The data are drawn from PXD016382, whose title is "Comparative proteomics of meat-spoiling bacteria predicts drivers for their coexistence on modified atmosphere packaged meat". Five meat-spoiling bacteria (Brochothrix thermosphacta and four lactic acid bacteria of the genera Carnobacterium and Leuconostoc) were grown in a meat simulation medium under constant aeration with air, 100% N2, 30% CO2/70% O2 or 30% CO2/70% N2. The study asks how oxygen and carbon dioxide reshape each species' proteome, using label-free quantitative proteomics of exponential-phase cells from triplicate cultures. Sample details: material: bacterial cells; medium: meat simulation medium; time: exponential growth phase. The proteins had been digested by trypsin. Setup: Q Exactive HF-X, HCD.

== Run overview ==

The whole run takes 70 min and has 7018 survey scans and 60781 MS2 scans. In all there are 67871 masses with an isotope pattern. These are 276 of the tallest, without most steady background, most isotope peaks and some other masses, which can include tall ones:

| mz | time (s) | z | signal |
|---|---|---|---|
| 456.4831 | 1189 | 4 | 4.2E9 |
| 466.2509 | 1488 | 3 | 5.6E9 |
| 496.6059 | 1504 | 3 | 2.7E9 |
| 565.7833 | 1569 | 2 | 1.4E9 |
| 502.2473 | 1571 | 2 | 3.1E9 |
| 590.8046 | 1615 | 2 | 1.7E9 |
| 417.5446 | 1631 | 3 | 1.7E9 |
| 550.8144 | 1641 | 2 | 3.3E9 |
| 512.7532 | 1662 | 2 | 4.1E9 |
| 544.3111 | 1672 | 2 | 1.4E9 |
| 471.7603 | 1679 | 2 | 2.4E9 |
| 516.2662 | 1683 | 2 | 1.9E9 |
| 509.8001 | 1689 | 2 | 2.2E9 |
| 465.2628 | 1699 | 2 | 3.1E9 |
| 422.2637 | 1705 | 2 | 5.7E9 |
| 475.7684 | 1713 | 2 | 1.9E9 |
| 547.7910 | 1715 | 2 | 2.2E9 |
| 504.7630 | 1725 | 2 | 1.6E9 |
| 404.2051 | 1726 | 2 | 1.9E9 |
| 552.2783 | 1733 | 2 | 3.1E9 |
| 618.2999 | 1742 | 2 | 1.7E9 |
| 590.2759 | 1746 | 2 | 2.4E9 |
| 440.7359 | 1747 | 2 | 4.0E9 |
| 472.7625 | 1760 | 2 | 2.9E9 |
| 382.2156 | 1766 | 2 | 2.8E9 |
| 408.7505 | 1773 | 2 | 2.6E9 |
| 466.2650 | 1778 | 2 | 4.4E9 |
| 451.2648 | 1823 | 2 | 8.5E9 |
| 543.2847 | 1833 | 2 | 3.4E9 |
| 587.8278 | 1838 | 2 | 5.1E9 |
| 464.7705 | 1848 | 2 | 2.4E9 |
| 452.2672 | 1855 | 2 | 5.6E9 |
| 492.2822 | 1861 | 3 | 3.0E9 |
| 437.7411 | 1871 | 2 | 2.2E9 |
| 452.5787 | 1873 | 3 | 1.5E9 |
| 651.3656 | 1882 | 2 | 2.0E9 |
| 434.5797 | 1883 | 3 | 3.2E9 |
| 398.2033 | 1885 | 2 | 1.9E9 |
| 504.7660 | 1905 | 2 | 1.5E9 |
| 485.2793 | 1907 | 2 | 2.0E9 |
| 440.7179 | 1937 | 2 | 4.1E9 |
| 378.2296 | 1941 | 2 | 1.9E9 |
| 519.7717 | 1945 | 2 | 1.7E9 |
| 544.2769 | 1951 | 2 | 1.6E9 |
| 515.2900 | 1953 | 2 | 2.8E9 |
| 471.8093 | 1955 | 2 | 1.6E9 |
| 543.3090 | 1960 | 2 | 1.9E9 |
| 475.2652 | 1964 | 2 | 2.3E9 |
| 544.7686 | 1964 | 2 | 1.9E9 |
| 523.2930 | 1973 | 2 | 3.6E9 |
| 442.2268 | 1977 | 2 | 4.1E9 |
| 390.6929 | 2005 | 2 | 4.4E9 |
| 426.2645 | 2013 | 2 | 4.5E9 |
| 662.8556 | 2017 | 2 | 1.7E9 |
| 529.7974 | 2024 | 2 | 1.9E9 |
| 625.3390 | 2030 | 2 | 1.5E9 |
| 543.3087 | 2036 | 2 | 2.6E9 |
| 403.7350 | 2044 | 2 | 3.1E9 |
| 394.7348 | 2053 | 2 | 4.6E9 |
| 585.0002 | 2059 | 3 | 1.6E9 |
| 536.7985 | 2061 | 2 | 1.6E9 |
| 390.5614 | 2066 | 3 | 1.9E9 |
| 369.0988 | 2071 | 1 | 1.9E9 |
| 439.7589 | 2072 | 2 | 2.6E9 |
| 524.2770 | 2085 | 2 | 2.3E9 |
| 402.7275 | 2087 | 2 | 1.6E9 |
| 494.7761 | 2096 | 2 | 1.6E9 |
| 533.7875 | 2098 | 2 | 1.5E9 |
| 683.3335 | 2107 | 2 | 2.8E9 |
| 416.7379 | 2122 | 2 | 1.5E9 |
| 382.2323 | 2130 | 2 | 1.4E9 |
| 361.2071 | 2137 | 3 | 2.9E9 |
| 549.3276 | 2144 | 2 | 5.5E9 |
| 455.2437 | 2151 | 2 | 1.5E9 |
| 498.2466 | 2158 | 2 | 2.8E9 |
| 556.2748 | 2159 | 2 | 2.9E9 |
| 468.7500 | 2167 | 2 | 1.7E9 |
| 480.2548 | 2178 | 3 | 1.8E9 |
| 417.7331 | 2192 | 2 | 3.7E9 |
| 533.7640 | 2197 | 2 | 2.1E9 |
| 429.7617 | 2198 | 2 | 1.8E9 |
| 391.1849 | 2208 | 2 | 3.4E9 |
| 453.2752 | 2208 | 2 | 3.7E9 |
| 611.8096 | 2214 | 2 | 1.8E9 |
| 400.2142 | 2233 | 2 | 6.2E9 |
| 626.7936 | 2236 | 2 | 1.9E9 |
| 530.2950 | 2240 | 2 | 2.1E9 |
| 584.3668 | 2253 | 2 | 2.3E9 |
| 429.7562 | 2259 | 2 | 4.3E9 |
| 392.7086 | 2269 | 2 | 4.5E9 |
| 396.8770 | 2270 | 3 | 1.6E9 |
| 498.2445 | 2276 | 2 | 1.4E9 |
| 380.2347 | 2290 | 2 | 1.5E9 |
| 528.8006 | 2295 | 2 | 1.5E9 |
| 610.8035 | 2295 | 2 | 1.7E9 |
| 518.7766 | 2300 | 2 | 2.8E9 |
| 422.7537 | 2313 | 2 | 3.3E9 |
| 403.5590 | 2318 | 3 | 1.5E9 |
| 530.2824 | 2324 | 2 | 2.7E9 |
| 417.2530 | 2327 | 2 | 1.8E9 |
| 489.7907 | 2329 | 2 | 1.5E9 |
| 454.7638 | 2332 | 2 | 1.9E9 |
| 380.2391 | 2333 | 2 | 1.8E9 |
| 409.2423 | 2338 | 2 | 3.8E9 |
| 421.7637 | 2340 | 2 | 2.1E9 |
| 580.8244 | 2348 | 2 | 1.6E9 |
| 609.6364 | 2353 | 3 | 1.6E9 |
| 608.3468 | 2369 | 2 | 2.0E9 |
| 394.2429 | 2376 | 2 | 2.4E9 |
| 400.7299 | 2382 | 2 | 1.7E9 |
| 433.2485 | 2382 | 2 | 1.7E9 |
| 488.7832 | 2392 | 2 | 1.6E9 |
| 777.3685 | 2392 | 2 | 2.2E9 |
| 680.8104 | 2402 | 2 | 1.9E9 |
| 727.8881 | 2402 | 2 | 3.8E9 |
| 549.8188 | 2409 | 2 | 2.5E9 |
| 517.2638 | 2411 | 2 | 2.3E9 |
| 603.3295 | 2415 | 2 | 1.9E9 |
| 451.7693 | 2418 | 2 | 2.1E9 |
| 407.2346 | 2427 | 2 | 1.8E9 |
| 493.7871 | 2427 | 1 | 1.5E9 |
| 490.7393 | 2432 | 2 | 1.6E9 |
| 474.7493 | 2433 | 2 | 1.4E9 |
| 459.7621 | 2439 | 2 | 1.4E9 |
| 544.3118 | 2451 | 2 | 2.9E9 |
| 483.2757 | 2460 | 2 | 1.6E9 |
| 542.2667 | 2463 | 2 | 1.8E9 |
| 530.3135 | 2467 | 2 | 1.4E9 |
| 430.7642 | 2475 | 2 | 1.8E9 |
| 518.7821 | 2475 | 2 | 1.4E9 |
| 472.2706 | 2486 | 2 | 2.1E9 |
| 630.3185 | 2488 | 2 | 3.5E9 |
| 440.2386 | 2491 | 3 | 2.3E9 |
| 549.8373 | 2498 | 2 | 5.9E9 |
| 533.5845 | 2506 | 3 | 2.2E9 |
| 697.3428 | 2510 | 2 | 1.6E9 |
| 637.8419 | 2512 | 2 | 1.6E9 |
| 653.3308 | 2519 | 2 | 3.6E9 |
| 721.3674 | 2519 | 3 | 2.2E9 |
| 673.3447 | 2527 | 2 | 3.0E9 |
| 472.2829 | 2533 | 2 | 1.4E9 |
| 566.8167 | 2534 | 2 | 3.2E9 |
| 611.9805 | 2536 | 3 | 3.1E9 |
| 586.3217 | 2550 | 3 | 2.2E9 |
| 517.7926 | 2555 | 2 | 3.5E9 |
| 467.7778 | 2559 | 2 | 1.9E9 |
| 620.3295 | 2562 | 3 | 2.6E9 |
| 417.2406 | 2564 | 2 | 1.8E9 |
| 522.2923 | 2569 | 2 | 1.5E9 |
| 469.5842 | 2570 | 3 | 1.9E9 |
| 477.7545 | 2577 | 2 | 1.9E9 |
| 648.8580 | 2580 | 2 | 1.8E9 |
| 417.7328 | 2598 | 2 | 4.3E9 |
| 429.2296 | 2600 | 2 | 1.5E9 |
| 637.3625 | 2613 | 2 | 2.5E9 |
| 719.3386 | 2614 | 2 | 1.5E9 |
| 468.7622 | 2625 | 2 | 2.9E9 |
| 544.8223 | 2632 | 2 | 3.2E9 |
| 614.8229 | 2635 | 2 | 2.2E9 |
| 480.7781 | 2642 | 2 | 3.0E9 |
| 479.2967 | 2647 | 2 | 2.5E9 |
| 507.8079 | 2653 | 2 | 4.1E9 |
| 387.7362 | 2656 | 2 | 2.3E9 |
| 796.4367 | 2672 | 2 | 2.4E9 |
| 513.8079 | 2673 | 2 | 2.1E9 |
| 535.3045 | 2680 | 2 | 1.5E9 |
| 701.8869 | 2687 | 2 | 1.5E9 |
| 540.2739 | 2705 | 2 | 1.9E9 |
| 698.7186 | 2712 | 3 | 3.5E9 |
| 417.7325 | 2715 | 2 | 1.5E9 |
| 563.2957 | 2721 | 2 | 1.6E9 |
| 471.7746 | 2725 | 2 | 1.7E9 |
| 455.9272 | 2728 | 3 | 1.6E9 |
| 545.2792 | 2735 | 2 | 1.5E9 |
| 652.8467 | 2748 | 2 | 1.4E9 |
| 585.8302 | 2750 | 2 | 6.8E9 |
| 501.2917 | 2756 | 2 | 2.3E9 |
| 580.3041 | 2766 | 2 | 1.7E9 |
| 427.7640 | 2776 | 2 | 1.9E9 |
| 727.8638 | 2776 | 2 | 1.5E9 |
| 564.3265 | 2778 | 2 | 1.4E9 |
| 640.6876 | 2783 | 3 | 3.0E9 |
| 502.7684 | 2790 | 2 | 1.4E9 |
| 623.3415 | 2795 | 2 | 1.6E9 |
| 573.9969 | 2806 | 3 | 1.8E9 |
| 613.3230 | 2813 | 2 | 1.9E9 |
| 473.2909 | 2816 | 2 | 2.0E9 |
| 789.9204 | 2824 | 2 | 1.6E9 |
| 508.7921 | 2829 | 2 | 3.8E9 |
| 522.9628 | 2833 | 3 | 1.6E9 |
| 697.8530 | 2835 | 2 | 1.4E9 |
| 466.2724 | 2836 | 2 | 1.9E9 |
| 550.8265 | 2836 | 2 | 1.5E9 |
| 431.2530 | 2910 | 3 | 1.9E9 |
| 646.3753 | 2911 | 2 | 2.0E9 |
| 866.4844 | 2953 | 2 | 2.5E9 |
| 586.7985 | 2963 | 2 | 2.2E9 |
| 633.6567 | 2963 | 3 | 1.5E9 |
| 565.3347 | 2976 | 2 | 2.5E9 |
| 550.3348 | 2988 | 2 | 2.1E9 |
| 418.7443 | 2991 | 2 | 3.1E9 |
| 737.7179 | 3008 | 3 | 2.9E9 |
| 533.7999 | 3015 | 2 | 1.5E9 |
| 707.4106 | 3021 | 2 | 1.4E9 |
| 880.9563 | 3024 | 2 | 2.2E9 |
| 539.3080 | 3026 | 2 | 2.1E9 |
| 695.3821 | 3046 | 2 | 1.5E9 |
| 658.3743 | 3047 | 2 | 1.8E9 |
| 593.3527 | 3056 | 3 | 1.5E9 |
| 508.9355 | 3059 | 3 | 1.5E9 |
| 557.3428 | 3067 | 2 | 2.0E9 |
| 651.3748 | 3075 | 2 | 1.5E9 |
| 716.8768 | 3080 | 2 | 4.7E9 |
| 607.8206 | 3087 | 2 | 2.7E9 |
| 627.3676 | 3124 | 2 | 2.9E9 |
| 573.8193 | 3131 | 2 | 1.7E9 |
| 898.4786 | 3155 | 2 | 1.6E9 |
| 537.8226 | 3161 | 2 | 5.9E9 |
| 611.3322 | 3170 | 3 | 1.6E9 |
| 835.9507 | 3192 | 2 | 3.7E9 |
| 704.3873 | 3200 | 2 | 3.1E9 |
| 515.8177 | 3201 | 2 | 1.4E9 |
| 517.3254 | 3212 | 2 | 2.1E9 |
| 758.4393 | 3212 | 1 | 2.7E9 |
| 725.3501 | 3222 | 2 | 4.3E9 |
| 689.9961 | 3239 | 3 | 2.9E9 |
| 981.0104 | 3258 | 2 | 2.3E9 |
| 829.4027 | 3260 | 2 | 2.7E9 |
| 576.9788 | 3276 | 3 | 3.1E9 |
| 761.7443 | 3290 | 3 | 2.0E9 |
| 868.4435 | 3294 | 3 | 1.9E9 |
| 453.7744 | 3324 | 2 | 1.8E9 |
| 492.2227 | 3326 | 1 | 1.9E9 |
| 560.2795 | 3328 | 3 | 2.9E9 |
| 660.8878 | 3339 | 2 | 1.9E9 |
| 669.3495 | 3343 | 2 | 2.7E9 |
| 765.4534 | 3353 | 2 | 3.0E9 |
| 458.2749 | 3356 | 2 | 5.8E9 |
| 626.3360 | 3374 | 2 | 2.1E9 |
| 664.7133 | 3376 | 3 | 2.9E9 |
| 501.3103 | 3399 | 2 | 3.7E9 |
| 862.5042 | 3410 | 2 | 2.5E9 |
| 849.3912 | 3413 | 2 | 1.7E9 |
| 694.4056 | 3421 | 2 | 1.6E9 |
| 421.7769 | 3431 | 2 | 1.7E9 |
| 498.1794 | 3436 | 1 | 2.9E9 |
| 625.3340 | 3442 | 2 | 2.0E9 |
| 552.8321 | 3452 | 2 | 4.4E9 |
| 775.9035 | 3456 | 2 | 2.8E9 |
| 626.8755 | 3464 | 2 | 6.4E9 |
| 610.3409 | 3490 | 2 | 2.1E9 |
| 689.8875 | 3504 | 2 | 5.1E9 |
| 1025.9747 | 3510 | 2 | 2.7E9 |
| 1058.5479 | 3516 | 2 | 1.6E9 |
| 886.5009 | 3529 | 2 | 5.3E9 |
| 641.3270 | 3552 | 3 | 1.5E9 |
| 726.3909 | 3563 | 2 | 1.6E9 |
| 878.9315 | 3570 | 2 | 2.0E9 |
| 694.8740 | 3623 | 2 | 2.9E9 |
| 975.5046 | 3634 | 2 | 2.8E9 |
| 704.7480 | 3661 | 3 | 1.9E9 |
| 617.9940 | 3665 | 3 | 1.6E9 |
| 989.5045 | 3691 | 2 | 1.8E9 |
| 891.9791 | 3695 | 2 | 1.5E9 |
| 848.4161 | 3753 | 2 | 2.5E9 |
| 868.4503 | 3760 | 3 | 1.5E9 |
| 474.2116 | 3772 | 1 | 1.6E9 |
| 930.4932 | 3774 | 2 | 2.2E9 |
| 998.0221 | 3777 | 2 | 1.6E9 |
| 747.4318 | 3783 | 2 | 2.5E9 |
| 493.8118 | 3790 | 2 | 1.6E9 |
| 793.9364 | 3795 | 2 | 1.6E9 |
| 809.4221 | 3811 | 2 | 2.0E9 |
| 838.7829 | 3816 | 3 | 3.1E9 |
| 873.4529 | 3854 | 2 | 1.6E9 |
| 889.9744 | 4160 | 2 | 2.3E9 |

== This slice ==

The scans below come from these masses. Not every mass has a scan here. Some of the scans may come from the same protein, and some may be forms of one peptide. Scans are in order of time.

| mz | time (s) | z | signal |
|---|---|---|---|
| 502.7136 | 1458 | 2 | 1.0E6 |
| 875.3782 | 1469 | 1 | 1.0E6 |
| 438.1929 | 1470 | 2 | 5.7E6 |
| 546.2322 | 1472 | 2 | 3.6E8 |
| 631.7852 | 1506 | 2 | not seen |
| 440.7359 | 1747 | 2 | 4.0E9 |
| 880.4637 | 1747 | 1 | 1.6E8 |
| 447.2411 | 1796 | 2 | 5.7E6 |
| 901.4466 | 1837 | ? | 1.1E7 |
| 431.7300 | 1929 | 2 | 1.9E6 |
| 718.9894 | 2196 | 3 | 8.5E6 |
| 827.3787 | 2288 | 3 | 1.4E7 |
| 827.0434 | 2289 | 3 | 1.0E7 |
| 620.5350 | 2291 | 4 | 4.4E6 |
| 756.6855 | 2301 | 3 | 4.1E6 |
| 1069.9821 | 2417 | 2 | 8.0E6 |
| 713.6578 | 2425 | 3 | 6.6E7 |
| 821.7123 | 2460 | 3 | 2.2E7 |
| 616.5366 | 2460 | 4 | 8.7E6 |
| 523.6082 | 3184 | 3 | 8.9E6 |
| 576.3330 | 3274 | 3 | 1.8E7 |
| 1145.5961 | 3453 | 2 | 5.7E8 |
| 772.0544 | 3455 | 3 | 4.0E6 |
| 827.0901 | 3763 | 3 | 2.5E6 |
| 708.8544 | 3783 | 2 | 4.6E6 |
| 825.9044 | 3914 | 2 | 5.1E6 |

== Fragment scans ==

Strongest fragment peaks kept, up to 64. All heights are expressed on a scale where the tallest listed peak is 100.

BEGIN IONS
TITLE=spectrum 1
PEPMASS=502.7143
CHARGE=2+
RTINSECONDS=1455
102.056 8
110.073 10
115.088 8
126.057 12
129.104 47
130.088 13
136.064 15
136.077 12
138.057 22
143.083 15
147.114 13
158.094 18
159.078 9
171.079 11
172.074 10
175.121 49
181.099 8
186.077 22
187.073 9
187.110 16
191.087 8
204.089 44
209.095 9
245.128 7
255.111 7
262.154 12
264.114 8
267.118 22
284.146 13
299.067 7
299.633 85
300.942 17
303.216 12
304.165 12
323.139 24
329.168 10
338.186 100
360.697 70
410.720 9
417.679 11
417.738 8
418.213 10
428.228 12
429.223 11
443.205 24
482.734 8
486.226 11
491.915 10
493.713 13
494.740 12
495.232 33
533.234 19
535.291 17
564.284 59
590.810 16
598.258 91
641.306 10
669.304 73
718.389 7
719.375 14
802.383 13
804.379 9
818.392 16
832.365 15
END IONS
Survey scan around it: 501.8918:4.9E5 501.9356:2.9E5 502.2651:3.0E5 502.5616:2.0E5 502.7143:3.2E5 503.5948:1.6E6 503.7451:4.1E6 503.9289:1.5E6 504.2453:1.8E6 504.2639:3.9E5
Top hit: EPNMNDER
Estimated confidence: 0.30
Also possible: none close
Matched peaks: a1 at 102.056, y1-NH3 at 158.094, y1 at 175.121, b2-H2O at 209.095, y4 2+ at 267.118, y2 at 304.165, b3-H2O at 323.139, prec-H2O 2+ at 493.713, y4 at 533.234

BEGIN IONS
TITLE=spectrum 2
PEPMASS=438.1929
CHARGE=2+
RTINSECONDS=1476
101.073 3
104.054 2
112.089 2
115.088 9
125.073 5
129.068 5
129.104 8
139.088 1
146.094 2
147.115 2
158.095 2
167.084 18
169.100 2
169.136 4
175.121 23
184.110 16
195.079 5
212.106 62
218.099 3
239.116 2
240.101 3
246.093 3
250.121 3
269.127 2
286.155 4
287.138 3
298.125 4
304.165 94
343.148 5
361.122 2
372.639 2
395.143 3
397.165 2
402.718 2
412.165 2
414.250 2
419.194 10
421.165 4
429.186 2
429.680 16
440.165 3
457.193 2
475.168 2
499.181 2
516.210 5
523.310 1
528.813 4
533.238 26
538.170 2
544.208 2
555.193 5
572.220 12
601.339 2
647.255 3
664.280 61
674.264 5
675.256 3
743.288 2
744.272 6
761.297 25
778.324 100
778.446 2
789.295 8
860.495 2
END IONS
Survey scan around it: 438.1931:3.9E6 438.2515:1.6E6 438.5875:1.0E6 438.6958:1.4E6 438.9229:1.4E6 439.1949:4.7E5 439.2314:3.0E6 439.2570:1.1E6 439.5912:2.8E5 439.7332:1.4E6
Top hit: PNMNDER
Estimated confidence: 0.99
Also possible: none close
Matched peaks: imm(M) at 104.054, imm(R-NH3) at 112.089, y1-NH3 at 158.095, y1 at 175.121, a2 at 184.110, b2-NH3 at 195.079, b2 at 212.106, int NM-CO at 218.099, int NM at 246.093, y2-H2O at 286.155, y2-NH3 at 287.138, y2 at 304.165, b3 at 343.148, int MND at 361.122, y3 at 419.194, prec-H2O 2+ at 429.186, prec-NH3 2+ at 429.680, b4-NH3 at 440.165, b4 at 457.193, int NMND at 475.168, y4-NH3 at 516.210, y4 at 533.238, b5-NH3 at 555.193, b5 at 572.220, y5-NH3 at 647.255, y5 at 664.280, y6-NH3 at 761.297, y6 at 778.324

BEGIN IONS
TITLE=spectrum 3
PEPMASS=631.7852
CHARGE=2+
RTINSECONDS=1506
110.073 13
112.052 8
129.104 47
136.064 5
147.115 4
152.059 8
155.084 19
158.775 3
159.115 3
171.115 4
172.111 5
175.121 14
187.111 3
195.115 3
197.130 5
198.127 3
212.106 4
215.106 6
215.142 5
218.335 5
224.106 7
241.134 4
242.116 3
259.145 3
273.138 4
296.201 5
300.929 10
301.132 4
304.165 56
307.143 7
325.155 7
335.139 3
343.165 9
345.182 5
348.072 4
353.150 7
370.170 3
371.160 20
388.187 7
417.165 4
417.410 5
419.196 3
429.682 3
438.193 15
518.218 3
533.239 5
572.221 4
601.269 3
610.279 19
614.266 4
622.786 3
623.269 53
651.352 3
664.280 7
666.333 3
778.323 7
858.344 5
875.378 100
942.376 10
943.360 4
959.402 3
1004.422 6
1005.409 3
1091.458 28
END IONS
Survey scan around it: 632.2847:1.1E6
Against scan 2, the neutral mass is about 387.18 Da heavier. Recurring here: scan 2's y1, y2, y3, y4, y5 and y6. Moved by the same mass: that scan's b5 to 959.402 (b8 here).
Top hit: [+43.0058]-KSEPNMNDER
Estimated confidence: 0.90
Also possible: none close
Matched peaks: b1 at 172.111, y1 at 175.121, int PN at 212.106, b2-H2O at 241.134, b2-NH3 at 242.116, b2 at 259.145, y2 at 304.165, b3-NH3 at 371.160, b3 at 388.187, y3 at 419.196, y7-NH3 2+ at 429.682, y7 2+ at 438.193, y4 at 533.239, int PNMND at 572.221, prec-NH3 2+ at 623.269, y5 at 664.280, y6 at 778.323, y7-NH3 at 858.344, y7 at 875.378, b8-NH3 at 942.376, b8 at 959.402, y8 at 1004.422, y9 at 1091.458

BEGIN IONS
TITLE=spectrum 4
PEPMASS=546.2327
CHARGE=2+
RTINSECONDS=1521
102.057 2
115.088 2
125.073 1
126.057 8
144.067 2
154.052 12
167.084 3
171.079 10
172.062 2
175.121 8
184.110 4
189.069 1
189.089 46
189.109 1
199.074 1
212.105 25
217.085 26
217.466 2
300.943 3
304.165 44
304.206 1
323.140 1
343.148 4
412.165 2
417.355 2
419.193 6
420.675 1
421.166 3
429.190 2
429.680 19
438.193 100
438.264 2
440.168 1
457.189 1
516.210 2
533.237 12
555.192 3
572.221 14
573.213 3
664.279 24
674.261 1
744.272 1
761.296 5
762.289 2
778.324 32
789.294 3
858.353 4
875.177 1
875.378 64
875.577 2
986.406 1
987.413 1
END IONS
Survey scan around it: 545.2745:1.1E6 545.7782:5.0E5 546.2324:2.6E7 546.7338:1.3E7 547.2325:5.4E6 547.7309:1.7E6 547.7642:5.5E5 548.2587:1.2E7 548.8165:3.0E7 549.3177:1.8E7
Compared with scan 2, this peptide measures about 216.08 Da heavier. The two peak together, so the shorter may have broken off the longer in the ion source. Shared peaks include that scan's y1, y2, y3, y4, y5 and y6.
Top hit: SEPNMNDER
Estimated confidence: 0.99
Also possible: none close
Matched peaks: imm(E) at 102.057, y1 at 175.121, int PN-CO at 184.110, a2 at 189.089, b2-H2O at 199.074, int PN at 212.105, b2 at 217.085, y2 at 304.165, int PNM at 343.148, y3 at 419.193, y7-H2O 2+ at 429.190, y7-NH3 2+ at 429.680, y7 2+ at 438.193, int PNMN at 457.189, y4-NH3 at 516.210, y4 at 533.237, int PNMND at 572.221, y5 at 664.279, y6-NH3 at 761.296, y6 at 778.324, y7-NH3 at 858.353, y7 at 875.378, y8-H2O at 986.406, y8-H2O isotope at 987.413

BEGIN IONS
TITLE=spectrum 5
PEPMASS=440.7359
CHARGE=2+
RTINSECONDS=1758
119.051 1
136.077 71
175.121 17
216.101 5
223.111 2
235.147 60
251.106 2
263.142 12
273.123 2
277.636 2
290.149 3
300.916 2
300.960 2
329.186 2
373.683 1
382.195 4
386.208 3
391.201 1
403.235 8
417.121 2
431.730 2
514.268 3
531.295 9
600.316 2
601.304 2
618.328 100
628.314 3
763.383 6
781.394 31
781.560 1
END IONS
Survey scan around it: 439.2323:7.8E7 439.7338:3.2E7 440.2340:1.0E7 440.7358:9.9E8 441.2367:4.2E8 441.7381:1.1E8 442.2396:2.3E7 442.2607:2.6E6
Top hit: VYSQLDR
Estimated confidence: 0.99
Also possible: none close
Matched peaks: imm(Y) at 136.077, y1 at 175.121, int SQ at 216.101, int YS-CO at 223.111, a2 at 235.147, int YS at 251.106, b2 at 263.142, y2-NH3 at 273.123, y2 at 290.149, int SQL at 329.186, y6-H2O 2+ at 382.195, y3-NH3 at 386.208, y6 2+ at 391.201, y3 at 403.235, prec-H2O 2+ at 431.730, y4-NH3 at 514.268, y4 at 531.295, y5-H2O at 600.316, y5-NH3 at 601.304, y5 at 618.328, y6-H2O at 763.383, y6 at 781.394

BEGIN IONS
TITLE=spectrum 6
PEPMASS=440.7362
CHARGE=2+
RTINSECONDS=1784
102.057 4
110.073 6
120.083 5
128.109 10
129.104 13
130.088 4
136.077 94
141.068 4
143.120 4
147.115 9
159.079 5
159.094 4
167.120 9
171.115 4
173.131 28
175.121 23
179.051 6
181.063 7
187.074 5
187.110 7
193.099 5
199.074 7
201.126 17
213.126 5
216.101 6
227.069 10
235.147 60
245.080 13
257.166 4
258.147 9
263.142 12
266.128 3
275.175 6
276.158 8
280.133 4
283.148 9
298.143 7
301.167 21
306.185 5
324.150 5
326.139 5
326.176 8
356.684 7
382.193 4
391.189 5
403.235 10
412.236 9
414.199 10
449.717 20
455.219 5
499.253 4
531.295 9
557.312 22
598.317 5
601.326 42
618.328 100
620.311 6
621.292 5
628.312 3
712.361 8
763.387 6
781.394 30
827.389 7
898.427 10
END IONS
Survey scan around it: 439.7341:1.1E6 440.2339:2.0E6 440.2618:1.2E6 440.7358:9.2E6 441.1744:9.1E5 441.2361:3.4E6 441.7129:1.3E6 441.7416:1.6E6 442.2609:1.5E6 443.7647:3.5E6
The same precursor as scan 5 and at about the same time. Recurring here: scan 5's b2, y1, y3, y4, y5 and y6.
Top hit: VYSQLDR
Estimated confidence: 0.99
Also possible: none close
Matched peaks: imm(Y) at 136.077, y1 at 175.121, int SQ at 216.101, a2 at 235.147, b2 at 263.142, y6-H2O 2+ at 382.193, y3 at 403.235, y4 at 531.295, y5 at 618.328, y6-H2O at 763.387, y6 at 781.394

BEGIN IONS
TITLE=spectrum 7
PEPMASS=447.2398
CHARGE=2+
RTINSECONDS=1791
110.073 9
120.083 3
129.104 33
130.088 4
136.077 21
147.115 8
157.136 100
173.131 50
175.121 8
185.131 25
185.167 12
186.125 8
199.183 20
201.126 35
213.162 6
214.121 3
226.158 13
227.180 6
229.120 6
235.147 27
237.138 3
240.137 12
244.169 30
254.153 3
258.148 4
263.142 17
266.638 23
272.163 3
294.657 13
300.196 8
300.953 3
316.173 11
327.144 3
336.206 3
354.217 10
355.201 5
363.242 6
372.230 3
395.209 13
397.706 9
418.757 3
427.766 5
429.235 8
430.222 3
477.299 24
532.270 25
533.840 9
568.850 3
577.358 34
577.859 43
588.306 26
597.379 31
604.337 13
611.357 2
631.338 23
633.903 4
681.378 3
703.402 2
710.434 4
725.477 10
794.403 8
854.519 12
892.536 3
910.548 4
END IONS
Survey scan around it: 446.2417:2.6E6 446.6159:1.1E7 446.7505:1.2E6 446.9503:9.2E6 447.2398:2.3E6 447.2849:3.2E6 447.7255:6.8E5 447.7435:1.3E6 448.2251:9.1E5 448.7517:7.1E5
Top hit: VYVHGYR
Estimated confidence: 0.98
Also possible: none close
Matched peaks: imm(H) at 110.073, imm(Y) at 136.077, y1 at 175.121, a2 at 235.147, b2 at 263.142, y4 2+ at 266.638, y5 2+ at 316.173, y3 at 395.209, y6 2+ at 397.706, y4 at 532.270, y5 at 631.338, y6 at 794.403

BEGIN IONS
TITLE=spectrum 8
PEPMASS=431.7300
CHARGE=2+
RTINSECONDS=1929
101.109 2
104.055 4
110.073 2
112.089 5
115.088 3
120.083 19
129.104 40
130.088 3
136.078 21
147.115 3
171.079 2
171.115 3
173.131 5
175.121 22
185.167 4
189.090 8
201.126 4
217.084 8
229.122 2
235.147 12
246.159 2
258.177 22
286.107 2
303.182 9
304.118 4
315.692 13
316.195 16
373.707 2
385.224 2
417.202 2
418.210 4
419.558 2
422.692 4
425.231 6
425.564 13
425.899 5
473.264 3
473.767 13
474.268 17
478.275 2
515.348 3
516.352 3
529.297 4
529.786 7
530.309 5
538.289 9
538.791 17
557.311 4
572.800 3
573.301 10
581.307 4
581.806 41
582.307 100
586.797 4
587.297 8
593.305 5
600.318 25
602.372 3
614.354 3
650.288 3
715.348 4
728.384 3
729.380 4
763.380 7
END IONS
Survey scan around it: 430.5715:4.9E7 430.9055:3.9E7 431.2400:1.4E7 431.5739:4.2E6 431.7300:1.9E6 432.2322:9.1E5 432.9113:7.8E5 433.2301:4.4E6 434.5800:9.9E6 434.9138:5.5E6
Compared with scan 5, this peptide measures about 18.01 Da lighter. Recurring here: scan 5's y1. Moved by the same mass: that scan's y3 to 385.224, y5 to 600.318, y6 to 763.380.
Top hit: VYSQLD[-18.0106]R
Estimated confidence: 0.65
Also possible: VYS[-18.0106]QLDR, 0.20
Matched peaks, taking the likeliest candidate: imm(Y) at 136.078, y1 at 175.121, a2 at 235.147, y3 at 385.224, b5-H2O at 573.301, y5-H2O at 582.307, y5 at 600.318, y6 at 763.380

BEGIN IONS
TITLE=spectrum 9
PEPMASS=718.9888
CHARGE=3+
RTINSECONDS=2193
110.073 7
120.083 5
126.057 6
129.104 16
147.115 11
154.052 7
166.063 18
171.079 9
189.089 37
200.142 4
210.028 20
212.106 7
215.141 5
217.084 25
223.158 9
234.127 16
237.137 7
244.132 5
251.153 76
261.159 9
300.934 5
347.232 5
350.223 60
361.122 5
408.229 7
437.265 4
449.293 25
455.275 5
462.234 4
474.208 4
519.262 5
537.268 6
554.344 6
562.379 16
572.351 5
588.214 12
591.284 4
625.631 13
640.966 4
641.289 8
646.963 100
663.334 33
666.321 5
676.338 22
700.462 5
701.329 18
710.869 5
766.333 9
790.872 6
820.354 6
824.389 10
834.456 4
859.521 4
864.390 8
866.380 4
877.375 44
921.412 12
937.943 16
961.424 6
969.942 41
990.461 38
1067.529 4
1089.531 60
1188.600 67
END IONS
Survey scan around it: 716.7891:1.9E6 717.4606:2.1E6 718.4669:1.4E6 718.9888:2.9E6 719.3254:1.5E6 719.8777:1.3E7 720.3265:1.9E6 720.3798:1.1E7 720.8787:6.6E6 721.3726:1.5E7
Top hit: SEPNM[+15.9949]NDERELSAEEFNK
Estimated confidence: 0.99
Also possible: none close
Matched peaks: imm(F) at 120.083, y1-H2O at 129.104, y1 at 147.115, a2 at 189.089, b2 at 217.084, y2-NH3 at 244.132, y2 at 261.159, y3 at 408.229, y4-H2O at 519.262, y4 at 537.268, int PNM[+15.9949]ND at 588.214, y16 3+ at 646.963, y5 at 666.321, y11 2+ at 676.338, y13 2+ at 790.872, y7 at 824.389, y14 2+ at 864.390, y15 2+ at 921.412, y16-CH4SO 2+ at 937.943, y16-NH3 2+ at 961.424, y16 2+ at 969.942
Probable co-eluting peptide: IHVVLGNDETGER, 2+, precursor 719.88. Ions: b2 at 251.153, b3 at 350.223, b4 at 449.293, y4 at 462.234, b5 at 562.379, y5 at 591.284, y7 at 820.354, y8 at 877.375, y9 at 990.461, y10 at 1089.531, y11 at 1188.600

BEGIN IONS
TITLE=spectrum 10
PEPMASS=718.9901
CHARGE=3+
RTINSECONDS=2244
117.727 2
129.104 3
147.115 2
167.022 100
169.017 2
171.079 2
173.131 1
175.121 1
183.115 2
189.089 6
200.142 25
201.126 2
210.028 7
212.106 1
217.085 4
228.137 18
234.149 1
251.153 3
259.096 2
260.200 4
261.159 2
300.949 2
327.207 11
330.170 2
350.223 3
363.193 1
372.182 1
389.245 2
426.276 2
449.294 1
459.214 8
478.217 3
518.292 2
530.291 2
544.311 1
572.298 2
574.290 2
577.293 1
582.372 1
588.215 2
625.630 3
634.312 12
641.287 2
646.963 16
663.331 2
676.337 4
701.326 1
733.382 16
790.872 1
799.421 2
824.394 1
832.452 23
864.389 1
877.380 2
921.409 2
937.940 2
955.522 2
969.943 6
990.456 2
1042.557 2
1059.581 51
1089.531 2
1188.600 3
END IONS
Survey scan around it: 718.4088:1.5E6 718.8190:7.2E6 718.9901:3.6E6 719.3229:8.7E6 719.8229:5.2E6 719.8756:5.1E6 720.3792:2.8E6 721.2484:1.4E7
Same precursor as scan 9. The peaks in common include scan 9's y2, y7, y11 2+, y13 2+, y14 2+, y15 2+, y16 2+ and y16 3+.
Top hit: SEPNM[+15.9949]NDERELSAEEFNK
Estimated confidence: 0.90
Also possible: none close
Matched peaks: y1-H2O at 129.104, y1 at 147.115, a2 at 189.089, b2 at 217.085, y2 at 261.159, y16 3+ at 646.963, y11 2+ at 676.337, y13 2+ at 790.872, y7 at 824.394, y14 2+ at 864.389, y15 2+ at 921.409, y16-CH4SO 2+ at 937.940, y16 2+ at 969.943
Probable co-eluting peptide: IHVVLGNDETGER, 2+, precursor 719.88. Ions: y1 at 175.121, b2 at 251.153, b3 at 350.223, b4 at 449.294, y8 at 877.380, y9 at 990.456, y10 at 1089.531, y11 at 1188.600

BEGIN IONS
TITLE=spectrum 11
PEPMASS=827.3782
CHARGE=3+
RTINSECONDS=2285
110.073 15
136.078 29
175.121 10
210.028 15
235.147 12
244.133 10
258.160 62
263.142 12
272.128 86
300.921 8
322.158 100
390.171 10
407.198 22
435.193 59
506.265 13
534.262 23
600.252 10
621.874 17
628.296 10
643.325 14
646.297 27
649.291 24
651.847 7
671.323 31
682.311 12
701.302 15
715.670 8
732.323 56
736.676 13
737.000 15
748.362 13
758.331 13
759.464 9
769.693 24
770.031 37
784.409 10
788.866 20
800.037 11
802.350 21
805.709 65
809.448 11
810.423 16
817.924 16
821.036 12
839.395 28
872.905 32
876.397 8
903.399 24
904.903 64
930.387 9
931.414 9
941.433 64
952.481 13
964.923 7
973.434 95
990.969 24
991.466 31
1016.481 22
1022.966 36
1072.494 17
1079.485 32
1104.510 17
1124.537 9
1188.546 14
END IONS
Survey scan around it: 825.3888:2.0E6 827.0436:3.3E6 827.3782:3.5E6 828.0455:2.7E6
Top hit: GDVYVHGYREDGDITTTYDM[+15.9949]R with an M+1 precursor
Estimated confidence: 0.99
Also possible: none close
Matched peaks: imm(H) at 110.073, imm(Y) at 136.078, y1 at 175.121, int VY-CO at 235.147, a3 at 244.133, y2-CH4SO at 258.160, int VY at 263.142, b3 at 272.128, y2 at 322.158, a4 at 407.198, b4 at 435.193, a5 at 506.265, b5 at 534.262, y4 at 600.252, a6 at 643.325, b11 2+ at 646.297, b6 at 671.323, y5 at 701.302, b13 2+ at 732.323, y19 3+ at 769.693, y19 3+ isotope at 770.031, b14 2+ at 788.866, y6 at 802.350, prec-CH4SO 3+ at 805.709, prec-H2O 3+ at 821.036, b15 2+ at 839.395, y15-CH4SO 2+ at 872.905, y14 2+ at 876.397, y7 at 903.399, y15 2+ at 904.903, y16-CH4SO 2+ at 941.433, y8-CH4SO at 952.481, y16-NH3 2+ at 964.923, y16 2+ at 973.434, y17-CH4SO 2+ at 990.969, y17-CH4SO 2+ isotope at 991.466, y8 at 1016.481, y17 2+ at 1022.966, y18-CH4SO 2+ at 1072.494, b19 2+ at 1079.485, y18 2+ at 1104.510, y10-CH4SO at 1124.537, y10 at 1188.546

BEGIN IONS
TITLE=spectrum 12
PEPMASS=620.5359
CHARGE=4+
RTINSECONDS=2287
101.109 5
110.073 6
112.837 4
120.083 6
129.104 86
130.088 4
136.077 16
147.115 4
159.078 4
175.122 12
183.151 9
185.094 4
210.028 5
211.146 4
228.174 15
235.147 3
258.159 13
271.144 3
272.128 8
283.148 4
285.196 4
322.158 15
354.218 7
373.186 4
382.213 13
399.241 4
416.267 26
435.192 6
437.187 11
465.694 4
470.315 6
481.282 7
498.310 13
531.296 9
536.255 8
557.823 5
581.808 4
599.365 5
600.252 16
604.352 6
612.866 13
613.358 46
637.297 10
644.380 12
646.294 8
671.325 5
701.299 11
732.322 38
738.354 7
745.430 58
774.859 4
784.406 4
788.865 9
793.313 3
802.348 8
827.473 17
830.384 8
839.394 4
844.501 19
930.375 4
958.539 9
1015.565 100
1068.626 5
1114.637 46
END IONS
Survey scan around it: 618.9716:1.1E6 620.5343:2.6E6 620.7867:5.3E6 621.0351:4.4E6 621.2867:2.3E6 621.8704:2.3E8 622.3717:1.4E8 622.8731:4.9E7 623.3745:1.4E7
Top hit: GDVYVHGYREDGDITTTYDM[+15.9949]R
Estimated confidence: 0.99
Also possible: none close
Matched peaks: imm(H) at 110.073, imm(Y) at 136.077, y1 at 175.122, y2-CH4SO at 258.159, b3 at 272.128, y2 at 322.158, y3-CH4SO at 373.186, b4 at 435.192, y3 at 437.187, y4-CH4SO at 536.255, y4 at 600.252, b11-H2O 2+ at 637.297, b11 2+ at 646.294, b6 at 671.325, y5 at 701.299, b13 2+ at 732.322, y6-CH4SO at 738.354, b14 2+ at 788.865, y6 at 802.348, b15-H2O 2+ at 830.384, b15 2+ at 839.394

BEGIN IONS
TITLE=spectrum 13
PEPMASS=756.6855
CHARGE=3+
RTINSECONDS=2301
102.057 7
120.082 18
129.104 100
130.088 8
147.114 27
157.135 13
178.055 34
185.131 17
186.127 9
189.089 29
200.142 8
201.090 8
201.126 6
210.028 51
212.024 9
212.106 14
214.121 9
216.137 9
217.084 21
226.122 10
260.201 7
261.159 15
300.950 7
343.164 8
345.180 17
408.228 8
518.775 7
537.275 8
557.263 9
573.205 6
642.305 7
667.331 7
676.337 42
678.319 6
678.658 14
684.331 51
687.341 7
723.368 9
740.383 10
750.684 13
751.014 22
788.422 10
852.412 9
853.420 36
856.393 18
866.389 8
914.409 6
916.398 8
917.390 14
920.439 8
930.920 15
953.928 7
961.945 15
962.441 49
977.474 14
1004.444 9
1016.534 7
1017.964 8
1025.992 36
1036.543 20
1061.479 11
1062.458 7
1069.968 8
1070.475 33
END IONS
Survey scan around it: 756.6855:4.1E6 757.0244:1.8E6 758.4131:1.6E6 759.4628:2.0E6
Compared with scan 10, this peptide measures about 113.09 Da heavier. The peaks in common include scan 10's y1, y2 and y11 2+.
Top hit: KSEPN[+0.9840]MNDERELSAEEFNK
Estimated confidence: 0.98
Also possible: none close
Matched peaks: imm(E) at 102.057, imm(F) at 120.082, y1-H2O at 129.104, y1-NH3 at 130.088, y1 at 147.114, b2 at 216.137, y2 at 261.159, b3 at 345.180, y3 at 408.228, y4 at 537.275, b5 at 557.263, int PN[+0.9840]MND at 573.205, y11-H2O 2+ at 667.331, y11 2+ at 676.337, prec-H2O 3+ at 750.684, prec-NH3 3+ at 751.014, y14 2+ at 856.393, b15 2+ at 866.389, y8-NH3 at 920.439, b16 2+ at 930.920, y16-NH3 2+ at 953.928, y16 2+ at 962.441, b17 2+ at 1004.444, b18 2+ at 1061.479, y18 2+ at 1070.475

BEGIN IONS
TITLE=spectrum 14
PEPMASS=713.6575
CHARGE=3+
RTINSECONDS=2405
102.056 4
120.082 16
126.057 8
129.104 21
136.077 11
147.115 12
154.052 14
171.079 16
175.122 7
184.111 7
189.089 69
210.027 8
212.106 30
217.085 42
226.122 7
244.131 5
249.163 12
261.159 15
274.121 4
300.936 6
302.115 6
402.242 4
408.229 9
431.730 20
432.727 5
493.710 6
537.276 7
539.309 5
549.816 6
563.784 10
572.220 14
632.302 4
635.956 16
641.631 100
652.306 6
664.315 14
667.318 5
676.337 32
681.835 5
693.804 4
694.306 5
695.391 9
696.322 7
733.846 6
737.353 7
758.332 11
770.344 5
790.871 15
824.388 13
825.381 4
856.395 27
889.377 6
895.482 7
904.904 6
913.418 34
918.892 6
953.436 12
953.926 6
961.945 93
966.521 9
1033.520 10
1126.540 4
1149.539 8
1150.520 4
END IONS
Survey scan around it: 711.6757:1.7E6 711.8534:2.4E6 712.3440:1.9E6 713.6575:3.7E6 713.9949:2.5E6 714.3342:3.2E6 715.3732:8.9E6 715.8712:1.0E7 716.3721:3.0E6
Relative to scan 9, this peptide measures about 15.99 Da lighter. The peaks in common include scan 9's b2, y1, y2, y3, y4, y7, y11 2+ and y13 2+. Moved by the same mass, divided by the ion's charge: scan 9's y14 2+ to 856.395, y15 2+ to 913.418, y16 2+ to 961.945, y16 3+ to 641.631.
Top hit: SEPNMNDERELSAEEFNK
Estimated confidence: 0.99
Also possible: none close
Matched peaks: imm(E) at 102.056, imm(F) at 120.082, y1-H2O at 129.104, y1 at 147.115, int PN-CO at 184.111, a2 at 189.089, int PN at 212.106, b2 at 217.085, y2-NH3 at 244.131, y2 at 261.159, y3 at 408.229, y4 at 537.276, int PNMND at 572.220, y16 3+ at 641.631, y11 2+ at 676.337, y12 2+ at 733.846, y6 at 737.353, y13 2+ at 790.871, y7 at 824.388, y14 2+ at 856.395, y15-NH3 2+ at 904.904, y15 2+ at 913.418, y16-NH3 2+ at 953.436, y16 2+ at 961.945

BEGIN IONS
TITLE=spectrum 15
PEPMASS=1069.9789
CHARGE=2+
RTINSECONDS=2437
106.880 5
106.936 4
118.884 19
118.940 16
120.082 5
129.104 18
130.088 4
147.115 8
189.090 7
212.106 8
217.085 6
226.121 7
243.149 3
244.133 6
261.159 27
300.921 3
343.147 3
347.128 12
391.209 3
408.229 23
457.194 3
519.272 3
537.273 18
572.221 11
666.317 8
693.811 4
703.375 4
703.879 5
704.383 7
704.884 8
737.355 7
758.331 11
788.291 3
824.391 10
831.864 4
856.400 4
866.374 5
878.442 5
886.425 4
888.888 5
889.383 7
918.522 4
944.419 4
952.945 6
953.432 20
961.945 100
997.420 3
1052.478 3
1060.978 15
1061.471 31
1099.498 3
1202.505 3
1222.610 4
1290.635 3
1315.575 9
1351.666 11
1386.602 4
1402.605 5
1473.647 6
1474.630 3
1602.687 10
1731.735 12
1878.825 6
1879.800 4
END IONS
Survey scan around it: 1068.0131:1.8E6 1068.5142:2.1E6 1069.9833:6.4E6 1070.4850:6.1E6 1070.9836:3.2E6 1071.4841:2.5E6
The same neutral mass as scan 14, at another charge. The peaks in common include that scan's y1, y2, y3, y4, y6, y7, y14 2+ and y16 2+.
Top hit: SEPNMNDERELSAEEFNK
Estimated confidence: 0.99
Also possible: none close
Matched peaks: imm(F) at 120.082, y1-H2O at 129.104, y1-NH3 at 130.088, y1 at 147.115, a2 at 189.090, int PN at 212.106, b2 at 217.085, y2-H2O at 243.149, y2-NH3 at 244.133, y2 at 261.159, int PNM at 343.147, y3 at 408.229, int PNMN at 457.194, y4 at 537.273, int PNMND at 572.221, y5 at 666.317, y6 at 737.355, b7 at 788.291, y7 at 824.391, y14 2+ at 856.400, b15 2+ at 866.374, y16-H2O 2+ at 952.945, y16-NH3 2+ at 953.432, y16 2+ at 961.945, prec-H2O 2+ at 1060.978, prec-NH3 2+ at 1061.471, b11 at 1315.575, y11 at 1351.666, b12 at 1402.605, b13 at 1473.647, b14 at 1602.687, b15 at 1731.735

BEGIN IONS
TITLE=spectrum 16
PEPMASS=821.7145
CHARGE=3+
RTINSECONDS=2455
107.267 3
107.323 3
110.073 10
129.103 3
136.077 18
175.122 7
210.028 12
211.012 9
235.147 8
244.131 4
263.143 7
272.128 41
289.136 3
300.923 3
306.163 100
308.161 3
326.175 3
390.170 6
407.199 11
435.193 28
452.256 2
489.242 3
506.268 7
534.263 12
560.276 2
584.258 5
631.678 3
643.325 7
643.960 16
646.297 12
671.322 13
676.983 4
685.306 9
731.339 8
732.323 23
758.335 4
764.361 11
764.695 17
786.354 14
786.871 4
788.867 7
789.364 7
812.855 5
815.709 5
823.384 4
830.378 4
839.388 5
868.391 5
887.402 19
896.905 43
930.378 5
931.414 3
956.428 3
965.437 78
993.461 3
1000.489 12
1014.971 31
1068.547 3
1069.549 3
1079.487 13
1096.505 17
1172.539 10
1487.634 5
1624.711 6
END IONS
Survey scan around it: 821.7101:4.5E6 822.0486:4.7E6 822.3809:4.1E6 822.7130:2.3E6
Compared with scan 12, this peptide measures about 15.99 Da lighter. Recurring here: that scan's b3, b4, b6, b11 2+, b13 2+, b14 2+, b15 2+ and y1. Moved by the same mass: scan 12's y2 to 306.163, y4 to 584.258, y5 to 685.306, y6 to 786.354.
Top hit: GDVYVHGYREDGDITTTYDMR
Estimated confidence: 0.99
Also possible: none close
Matched peaks: imm(H) at 110.073, imm(Y) at 136.077, y1 at 175.122, int VY-CO at 235.147, a3 at 244.131, int VY at 263.143, b3 at 272.128, y2-NH3 at 289.136, y2 at 306.163, a4 at 407.199, b4 at 435.193, a5 at 506.268, b5 at 534.263, y4 at 584.258, a6 at 643.325, b11 2+ at 646.297, b6 at 671.322, y5 at 685.306, y18 3+ at 731.339, b13 2+ at 732.323, y19 3+ at 764.361, y19 3+ isotope at 764.695, y6 at 786.354, b14 2+ at 788.867, b14 2+ isotope at 789.364, prec-H2O 3+ at 815.709, b15-H2O 2+ at 830.378, b15 2+ at 839.388, y14 2+ at 868.391, y7 at 887.402, y15 2+ at 896.905, y16-H2O 2+ at 956.428, y16 2+ at 965.437, y8 at 1000.489, y17 2+ at 1014.971, b19 2+ at 1079.487, y18 2+ at 1096.505, y10 at 1172.539

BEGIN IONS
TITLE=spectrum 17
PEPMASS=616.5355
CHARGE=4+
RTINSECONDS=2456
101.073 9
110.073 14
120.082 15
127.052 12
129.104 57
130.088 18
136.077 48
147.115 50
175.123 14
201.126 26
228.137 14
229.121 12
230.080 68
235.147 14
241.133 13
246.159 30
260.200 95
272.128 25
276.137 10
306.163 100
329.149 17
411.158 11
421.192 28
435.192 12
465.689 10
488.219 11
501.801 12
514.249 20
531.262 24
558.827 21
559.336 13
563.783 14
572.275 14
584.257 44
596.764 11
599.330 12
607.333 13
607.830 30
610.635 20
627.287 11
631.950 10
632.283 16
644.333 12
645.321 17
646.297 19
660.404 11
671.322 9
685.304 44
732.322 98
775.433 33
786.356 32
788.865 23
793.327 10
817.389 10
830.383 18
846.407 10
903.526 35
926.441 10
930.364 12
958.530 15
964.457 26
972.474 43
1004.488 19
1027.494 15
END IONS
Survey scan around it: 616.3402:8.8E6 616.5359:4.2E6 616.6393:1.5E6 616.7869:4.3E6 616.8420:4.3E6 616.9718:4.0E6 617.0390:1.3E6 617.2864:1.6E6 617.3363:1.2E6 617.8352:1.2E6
Same neutral mass as scan 16, in a different charge state and at about the same time. Shared peaks include scan 16's b11 2+, b13 2+, b14 2+, y1, y2, y4, y5 and y6.
Top hit: GDVYVHGYREDGDITTTYDMR
Estimated confidence: 0.99
Also possible: none close
Matched peaks: imm(H) at 110.073, imm(Y) at 136.077, y1 at 175.123, b3 at 272.128, y2 at 306.163, y3 at 421.192, b4 at 435.192, y4 at 584.257, b11 2+ at 646.297, b6 at 671.322, y5 at 685.304, b13 2+ at 732.322, y6 at 786.356, b14 2+ at 788.865, b15-H2O 2+ at 830.383
Probable co-eluting peptide: DNVKDTIADLK, 2+, precursor 616.34. Ions: y1 at 147.115, b2 at 230.080, y2 at 260.200, b3 at 329.149, b5 at 572.275, y6 at 660.404, y7 at 775.433, y8 at 903.526, b9 at 972.474

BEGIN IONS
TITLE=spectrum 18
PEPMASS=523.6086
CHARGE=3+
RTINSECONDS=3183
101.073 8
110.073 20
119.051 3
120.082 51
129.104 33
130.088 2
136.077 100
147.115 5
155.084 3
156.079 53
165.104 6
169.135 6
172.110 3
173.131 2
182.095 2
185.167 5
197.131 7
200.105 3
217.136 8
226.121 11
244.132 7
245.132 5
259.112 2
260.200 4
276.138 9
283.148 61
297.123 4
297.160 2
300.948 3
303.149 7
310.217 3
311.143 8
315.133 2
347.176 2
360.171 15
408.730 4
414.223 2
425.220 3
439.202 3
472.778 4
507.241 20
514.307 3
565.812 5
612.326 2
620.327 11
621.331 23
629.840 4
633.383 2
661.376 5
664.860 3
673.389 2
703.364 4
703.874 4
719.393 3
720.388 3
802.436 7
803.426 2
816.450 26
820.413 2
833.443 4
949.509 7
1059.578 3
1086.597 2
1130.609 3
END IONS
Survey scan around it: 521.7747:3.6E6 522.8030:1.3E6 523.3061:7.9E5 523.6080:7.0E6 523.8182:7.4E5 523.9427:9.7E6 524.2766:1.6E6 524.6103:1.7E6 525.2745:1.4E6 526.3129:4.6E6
Top hit: YFQADKPVIFGFH
Estimated confidence: 0.99
Also possible: none close
Matched peaks: imm(Q) at 101.073, imm(H) at 110.073, imm(F) at 120.082, imm(Y) at 136.077, y1 at 156.079, int PV-CO at 169.135, int QA-CO at 172.110, int PV at 197.131, int QA at 200.105, int DK at 244.132, int FQ at 276.138, a2 at 283.148, y2 at 303.149, int PVI at 310.217, b2 at 311.143, int QAD at 315.133, int FQA at 347.176, y3 at 360.171, y7 2+ at 408.730, b3 at 439.202, y8 2+ at 472.778, y4 at 507.241, int PVIFG at 514.307, y10 2+ at 565.812, y5 at 620.327, y11-NH3 2+ at 621.331, y11 2+ at 629.840, int PVIFGF at 661.376, y6 at 719.393, y7 at 816.450, y9 at 1059.578, y10 at 1130.609

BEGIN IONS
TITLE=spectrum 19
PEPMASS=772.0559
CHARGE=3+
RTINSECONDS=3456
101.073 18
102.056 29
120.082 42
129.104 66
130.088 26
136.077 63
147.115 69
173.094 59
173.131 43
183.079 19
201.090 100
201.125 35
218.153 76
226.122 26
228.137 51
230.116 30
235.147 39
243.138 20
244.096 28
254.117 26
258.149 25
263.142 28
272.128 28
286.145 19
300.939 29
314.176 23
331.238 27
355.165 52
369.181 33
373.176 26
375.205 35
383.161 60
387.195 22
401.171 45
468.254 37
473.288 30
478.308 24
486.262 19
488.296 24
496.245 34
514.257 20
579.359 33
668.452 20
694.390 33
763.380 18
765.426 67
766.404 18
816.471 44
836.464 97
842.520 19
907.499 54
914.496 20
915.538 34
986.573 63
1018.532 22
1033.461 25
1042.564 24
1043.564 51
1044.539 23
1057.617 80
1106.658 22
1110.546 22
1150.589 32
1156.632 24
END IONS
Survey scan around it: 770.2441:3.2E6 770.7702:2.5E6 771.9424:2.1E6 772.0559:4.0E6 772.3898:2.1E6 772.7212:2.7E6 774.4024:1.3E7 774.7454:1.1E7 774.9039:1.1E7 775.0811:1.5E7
Top hit: none found

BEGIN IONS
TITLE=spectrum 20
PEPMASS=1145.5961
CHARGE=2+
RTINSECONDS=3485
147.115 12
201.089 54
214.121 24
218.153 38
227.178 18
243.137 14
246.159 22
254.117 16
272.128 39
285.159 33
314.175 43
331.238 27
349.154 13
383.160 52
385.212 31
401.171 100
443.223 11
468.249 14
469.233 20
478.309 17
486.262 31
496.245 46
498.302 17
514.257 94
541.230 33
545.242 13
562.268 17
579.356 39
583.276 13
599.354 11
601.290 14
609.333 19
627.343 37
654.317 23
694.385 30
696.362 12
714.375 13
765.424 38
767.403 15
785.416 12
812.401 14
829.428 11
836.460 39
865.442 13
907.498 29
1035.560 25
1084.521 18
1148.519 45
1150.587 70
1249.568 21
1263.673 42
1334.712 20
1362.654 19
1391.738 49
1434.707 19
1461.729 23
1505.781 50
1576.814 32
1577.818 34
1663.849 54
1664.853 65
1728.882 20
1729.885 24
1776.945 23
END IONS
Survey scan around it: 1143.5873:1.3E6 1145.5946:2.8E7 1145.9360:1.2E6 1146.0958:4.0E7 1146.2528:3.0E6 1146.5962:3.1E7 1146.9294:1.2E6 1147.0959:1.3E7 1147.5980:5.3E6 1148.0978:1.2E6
Top hit: EAAEILSANGAIDQAAADTFIAK
Estimated confidence: 0.99
Also possible: none close
Matched peaks: y1 at 147.115, b2 at 201.089, y2 at 218.153, int IL at 227.178, int EI at 243.137, b3-H2O at 254.117, b3 at 272.128, int AEI at 314.175, y3 at 331.238, b4-H2O at 383.160, int AAEI at 385.212, b4 at 401.171, y4 at 478.309, a5 at 486.262, b5-H2O at 496.245, b5 at 514.257, y5 at 579.356, b6-H2O at 609.333, b6 at 627.343, y6 at 694.385, b7 at 714.375, y7 at 765.424, b8-H2O at 767.403, b8 at 785.416, y8 at 836.460, y9 at 907.498, y10 at 1035.560, y11 at 1150.587, y12 at 1263.673, y13 at 1334.712, y14 at 1391.738, y15 at 1505.781, y16 at 1576.814, y16 isotope at 1577.818, y17 at 1663.849, y17 isotope at 1664.853, y18 at 1776.945
Probable co-eluting peptide: VNAYNPGIVLTPM[+15.9949]WDEIDAR, 2+, precursor 1145.58. Ions: b2 at 214.121, y2 at 246.159, b3 at 285.159, b5 at 562.268, b8 at 829.428, y9 at 1148.519, y10 at 1249.568, y11 at 1362.654, y12 at 1461.729, y15 at 1728.882

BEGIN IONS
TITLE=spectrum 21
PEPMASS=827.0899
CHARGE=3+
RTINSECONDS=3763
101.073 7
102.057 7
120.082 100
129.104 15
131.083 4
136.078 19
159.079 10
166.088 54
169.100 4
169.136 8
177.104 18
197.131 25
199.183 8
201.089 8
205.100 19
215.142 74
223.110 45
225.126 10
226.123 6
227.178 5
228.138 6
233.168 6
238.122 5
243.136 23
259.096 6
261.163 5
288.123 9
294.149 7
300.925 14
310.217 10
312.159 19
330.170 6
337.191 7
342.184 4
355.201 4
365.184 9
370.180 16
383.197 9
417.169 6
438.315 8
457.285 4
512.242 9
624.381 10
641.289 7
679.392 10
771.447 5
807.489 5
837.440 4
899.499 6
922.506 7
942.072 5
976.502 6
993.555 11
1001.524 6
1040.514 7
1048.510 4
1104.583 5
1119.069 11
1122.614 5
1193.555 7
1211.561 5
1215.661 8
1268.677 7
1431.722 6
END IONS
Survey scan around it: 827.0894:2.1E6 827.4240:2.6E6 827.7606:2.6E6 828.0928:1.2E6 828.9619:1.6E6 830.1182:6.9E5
Top hit: ELSAEEFNKYFQADKPVIFGF
Estimated confidence: 0.99
Also possible: none close
Matched peaks: imm(Q) at 101.073, a1 at 102.057, imm(F) at 120.082, int SA-CO at 131.083, imm(Y) at 136.078, int SA at 159.079, y1 at 166.088, int PV-CO at 169.136, int PV at 197.131, int AE at 201.089, y2-H2O at 205.100, a2 at 215.142, y2 at 223.110, b2-H2O at 225.126, int IF-CO at 233.168, b2 at 243.136, int EE at 259.096, int IF at 261.163, int SAE at 288.123, int PVI at 310.217, b3-H2O at 312.159, b3 at 330.170, y3 at 370.180, b4-H2O at 383.197, int SAEE at 417.169, int KPVI at 438.315, int PVIF at 457.285, b5-H2O at 512.242, b6-H2O at 641.289, y6 at 679.392, y7 at 807.489, y14 2+ at 837.440, y8 at 922.506, y9-NH3 at 976.502, y9 at 993.555, b9 at 1048.510, y10-NH3 at 1104.583, y19 2+ at 1119.069, b10-H2O at 1193.555, b10 at 1211.561, y11 at 1268.677, y12 at 1431.722

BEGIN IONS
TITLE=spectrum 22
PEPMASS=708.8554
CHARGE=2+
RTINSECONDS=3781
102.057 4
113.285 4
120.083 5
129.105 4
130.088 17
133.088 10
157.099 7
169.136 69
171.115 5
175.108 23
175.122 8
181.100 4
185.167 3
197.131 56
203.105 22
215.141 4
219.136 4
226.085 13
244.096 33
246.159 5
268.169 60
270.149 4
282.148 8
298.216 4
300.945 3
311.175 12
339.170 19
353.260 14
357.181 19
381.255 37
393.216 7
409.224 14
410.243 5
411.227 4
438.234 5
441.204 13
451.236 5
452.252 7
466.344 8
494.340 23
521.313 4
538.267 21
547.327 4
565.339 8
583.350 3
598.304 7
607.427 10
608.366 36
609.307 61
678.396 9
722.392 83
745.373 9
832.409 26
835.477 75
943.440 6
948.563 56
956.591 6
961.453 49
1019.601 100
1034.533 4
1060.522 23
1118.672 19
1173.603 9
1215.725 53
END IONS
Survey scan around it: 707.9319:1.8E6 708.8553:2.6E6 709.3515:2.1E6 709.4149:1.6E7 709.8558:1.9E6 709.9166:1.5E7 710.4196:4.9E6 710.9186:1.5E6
Top hit: ENLVESFFFER
Estimated confidence: 0.99
Also possible: none close
Matched peaks: a1 at 102.057, imm(F) at 120.083, y1 at 175.122, b2-H2O at 226.085, b2 at 244.096, b3-H2O at 339.170, b3 at 357.181, y3 at 451.236, y4 at 598.304, y5 at 745.373, y6 at 832.409, y7-H2O at 943.440, y7 at 961.453, y8 at 1060.522, y9 at 1173.603

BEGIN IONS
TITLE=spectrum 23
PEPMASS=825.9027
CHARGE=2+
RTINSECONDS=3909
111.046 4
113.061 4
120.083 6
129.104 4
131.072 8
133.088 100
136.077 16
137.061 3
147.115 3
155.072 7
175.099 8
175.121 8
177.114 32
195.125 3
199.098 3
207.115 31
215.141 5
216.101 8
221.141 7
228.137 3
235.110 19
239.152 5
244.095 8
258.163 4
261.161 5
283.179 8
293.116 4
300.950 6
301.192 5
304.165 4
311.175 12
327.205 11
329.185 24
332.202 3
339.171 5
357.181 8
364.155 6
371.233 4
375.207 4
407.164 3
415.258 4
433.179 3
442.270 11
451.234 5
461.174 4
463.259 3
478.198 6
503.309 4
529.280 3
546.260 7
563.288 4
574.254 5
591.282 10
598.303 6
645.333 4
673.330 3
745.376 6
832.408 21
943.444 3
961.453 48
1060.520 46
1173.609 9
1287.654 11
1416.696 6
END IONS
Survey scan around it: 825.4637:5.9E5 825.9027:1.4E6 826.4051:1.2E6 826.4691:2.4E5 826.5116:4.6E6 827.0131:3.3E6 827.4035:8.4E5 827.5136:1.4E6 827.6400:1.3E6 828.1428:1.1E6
Relative to scan 22, this peptide measures about 234.09 Da heavier. Recurring here: scan 22's y1, y3, y4, y5, y6, y7, y8 and y9. Moved by the same mass: that scan's b2 to 478.198 (b4 here), b3 to 591.282 (b5 here).
Top hit: AYENLVESFFFER
Estimated confidence: 0.99
Also possible: none close
Matched peaks: imm(F) at 120.083, imm(Y) at 136.077, y1 at 175.121, a2 at 207.115, int EN-CO at 216.101, int NL at 228.137, b2 at 235.110, int EN at 244.095, int YE at 293.116, y2 at 304.165, int NLV at 327.205, int ENL-H2O at 339.171, int ENL at 357.181, b3 at 364.155, int YEN at 407.164, y3 at 451.234, b4-NH3 at 461.174, b4 at 478.198, a5 at 563.288, b5-NH3 at 574.254, b5 at 591.282, y4 at 598.303, b6-NH3 at 673.330, y5 at 745.376, y6 at 832.408, y7-H2O at 943.444, y7 at 961.453, y8 at 1060.520, y9 at 1173.609, y10 at 1287.654, y11 at 1416.696

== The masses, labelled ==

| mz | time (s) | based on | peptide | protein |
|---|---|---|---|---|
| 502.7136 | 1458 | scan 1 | EPNMNDER (only a guess) | Phosphoketolase family protein (A0AB35G1H8), if the peptide is right |
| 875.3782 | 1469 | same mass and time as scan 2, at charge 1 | PNMNDER | Phosphoketolase family protein (A0AB35G1H8) |
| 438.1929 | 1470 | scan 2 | PNMNDER | Phosphoketolase family protein (A0AB35G1H8) |
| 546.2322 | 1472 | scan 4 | SEPNMNDER | Phosphoketolase family protein (A0AB35G1H8) |
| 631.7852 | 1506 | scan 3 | [+43.0058]-KSEPNMNDER | Phosphoketolase family protein (A0AB35G1H8) |
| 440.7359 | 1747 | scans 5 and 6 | VYSQLDR | Phosphoketolase family protein (A0AB35G1H8) |
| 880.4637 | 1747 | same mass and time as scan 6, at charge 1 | VYSQLDR | Phosphoketolase family protein (A0AB35G1H8) |
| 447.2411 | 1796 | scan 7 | VYVHGYR | Phosphoketolase family protein (A0AB35G1H8) |
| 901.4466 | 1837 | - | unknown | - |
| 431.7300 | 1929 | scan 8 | VYSQLD[-18.0106]R (site uncertain) | Phosphoketolase family protein (A0AB35G1H8) |
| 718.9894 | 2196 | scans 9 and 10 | SEPNM[+15.9949]NDERELSAEEFNK | Phosphoketolase family protein (A0AB35G1H8) |
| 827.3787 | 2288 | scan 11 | GDVYVHGYREDGDITTTYDM[+15.9949]R with an M+1 precursor | Phosphoketolase family protein (A0AB35G1H8) |
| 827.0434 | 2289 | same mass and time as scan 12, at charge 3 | GDVYVHGYREDGDITTTYDM[+15.9949]R | Phosphoketolase family protein (A0AB35G1H8) |
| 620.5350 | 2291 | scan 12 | GDVYVHGYREDGDITTTYDM[+15.9949]R | Phosphoketolase family protein (A0AB35G1H8) |
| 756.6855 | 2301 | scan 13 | KSEPN[+0.9840]MNDERELSAEEFNK | Phosphoketolase family protein (A0AB35G1H8) |
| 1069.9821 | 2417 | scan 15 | SEPNMNDERELSAEEFNK | Phosphoketolase family protein (A0AB35G1H8) |
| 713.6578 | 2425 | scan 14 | SEPNMNDERELSAEEFNK | Phosphoketolase family protein (A0AB35G1H8) |
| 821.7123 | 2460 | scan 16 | GDVYVHGYREDGDITTTYDMR | Phosphoketolase family protein (A0AB35G1H8) |
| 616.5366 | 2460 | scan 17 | GDVYVHGYREDGDITTTYDMR | Phosphoketolase family protein (A0AB35G1H8) |
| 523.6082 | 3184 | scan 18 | YFQADKPVIFGFH | Phosphoketolase family protein (A0AB35G1H8) |
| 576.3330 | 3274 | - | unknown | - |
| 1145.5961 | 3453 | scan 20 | EAAEILSANGAIDQAAADTFIAK | Phosphoketolase family protein (A0AB35G1H8) |
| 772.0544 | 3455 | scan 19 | unknown | - |
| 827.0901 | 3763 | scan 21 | ELSAEEFNKYFQADKPVIFGF | Phosphoketolase family protein (A0AB35G1H8) |
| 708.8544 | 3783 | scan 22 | ENLVESFFFER | Phosphoketolase family protein (A0AB35G1H8) |
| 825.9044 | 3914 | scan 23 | AYENLVESFFFER | Phosphoketolase family protein (A0AB35G1H8) |

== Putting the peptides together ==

- Scans 2, 3, 4, 5, 6, 7, 8, 9, 10, 11, 12, 13, 14, 15, 16, 17, 18, 20, 21, 22 and 23: 13 peptides of Phosphoketolase family protein (KII88_08430, A0AB35G1H8). These scans cover residues 683-727, 731-758 and 764-786 of its 817 residues. Scan 1 may belong here too.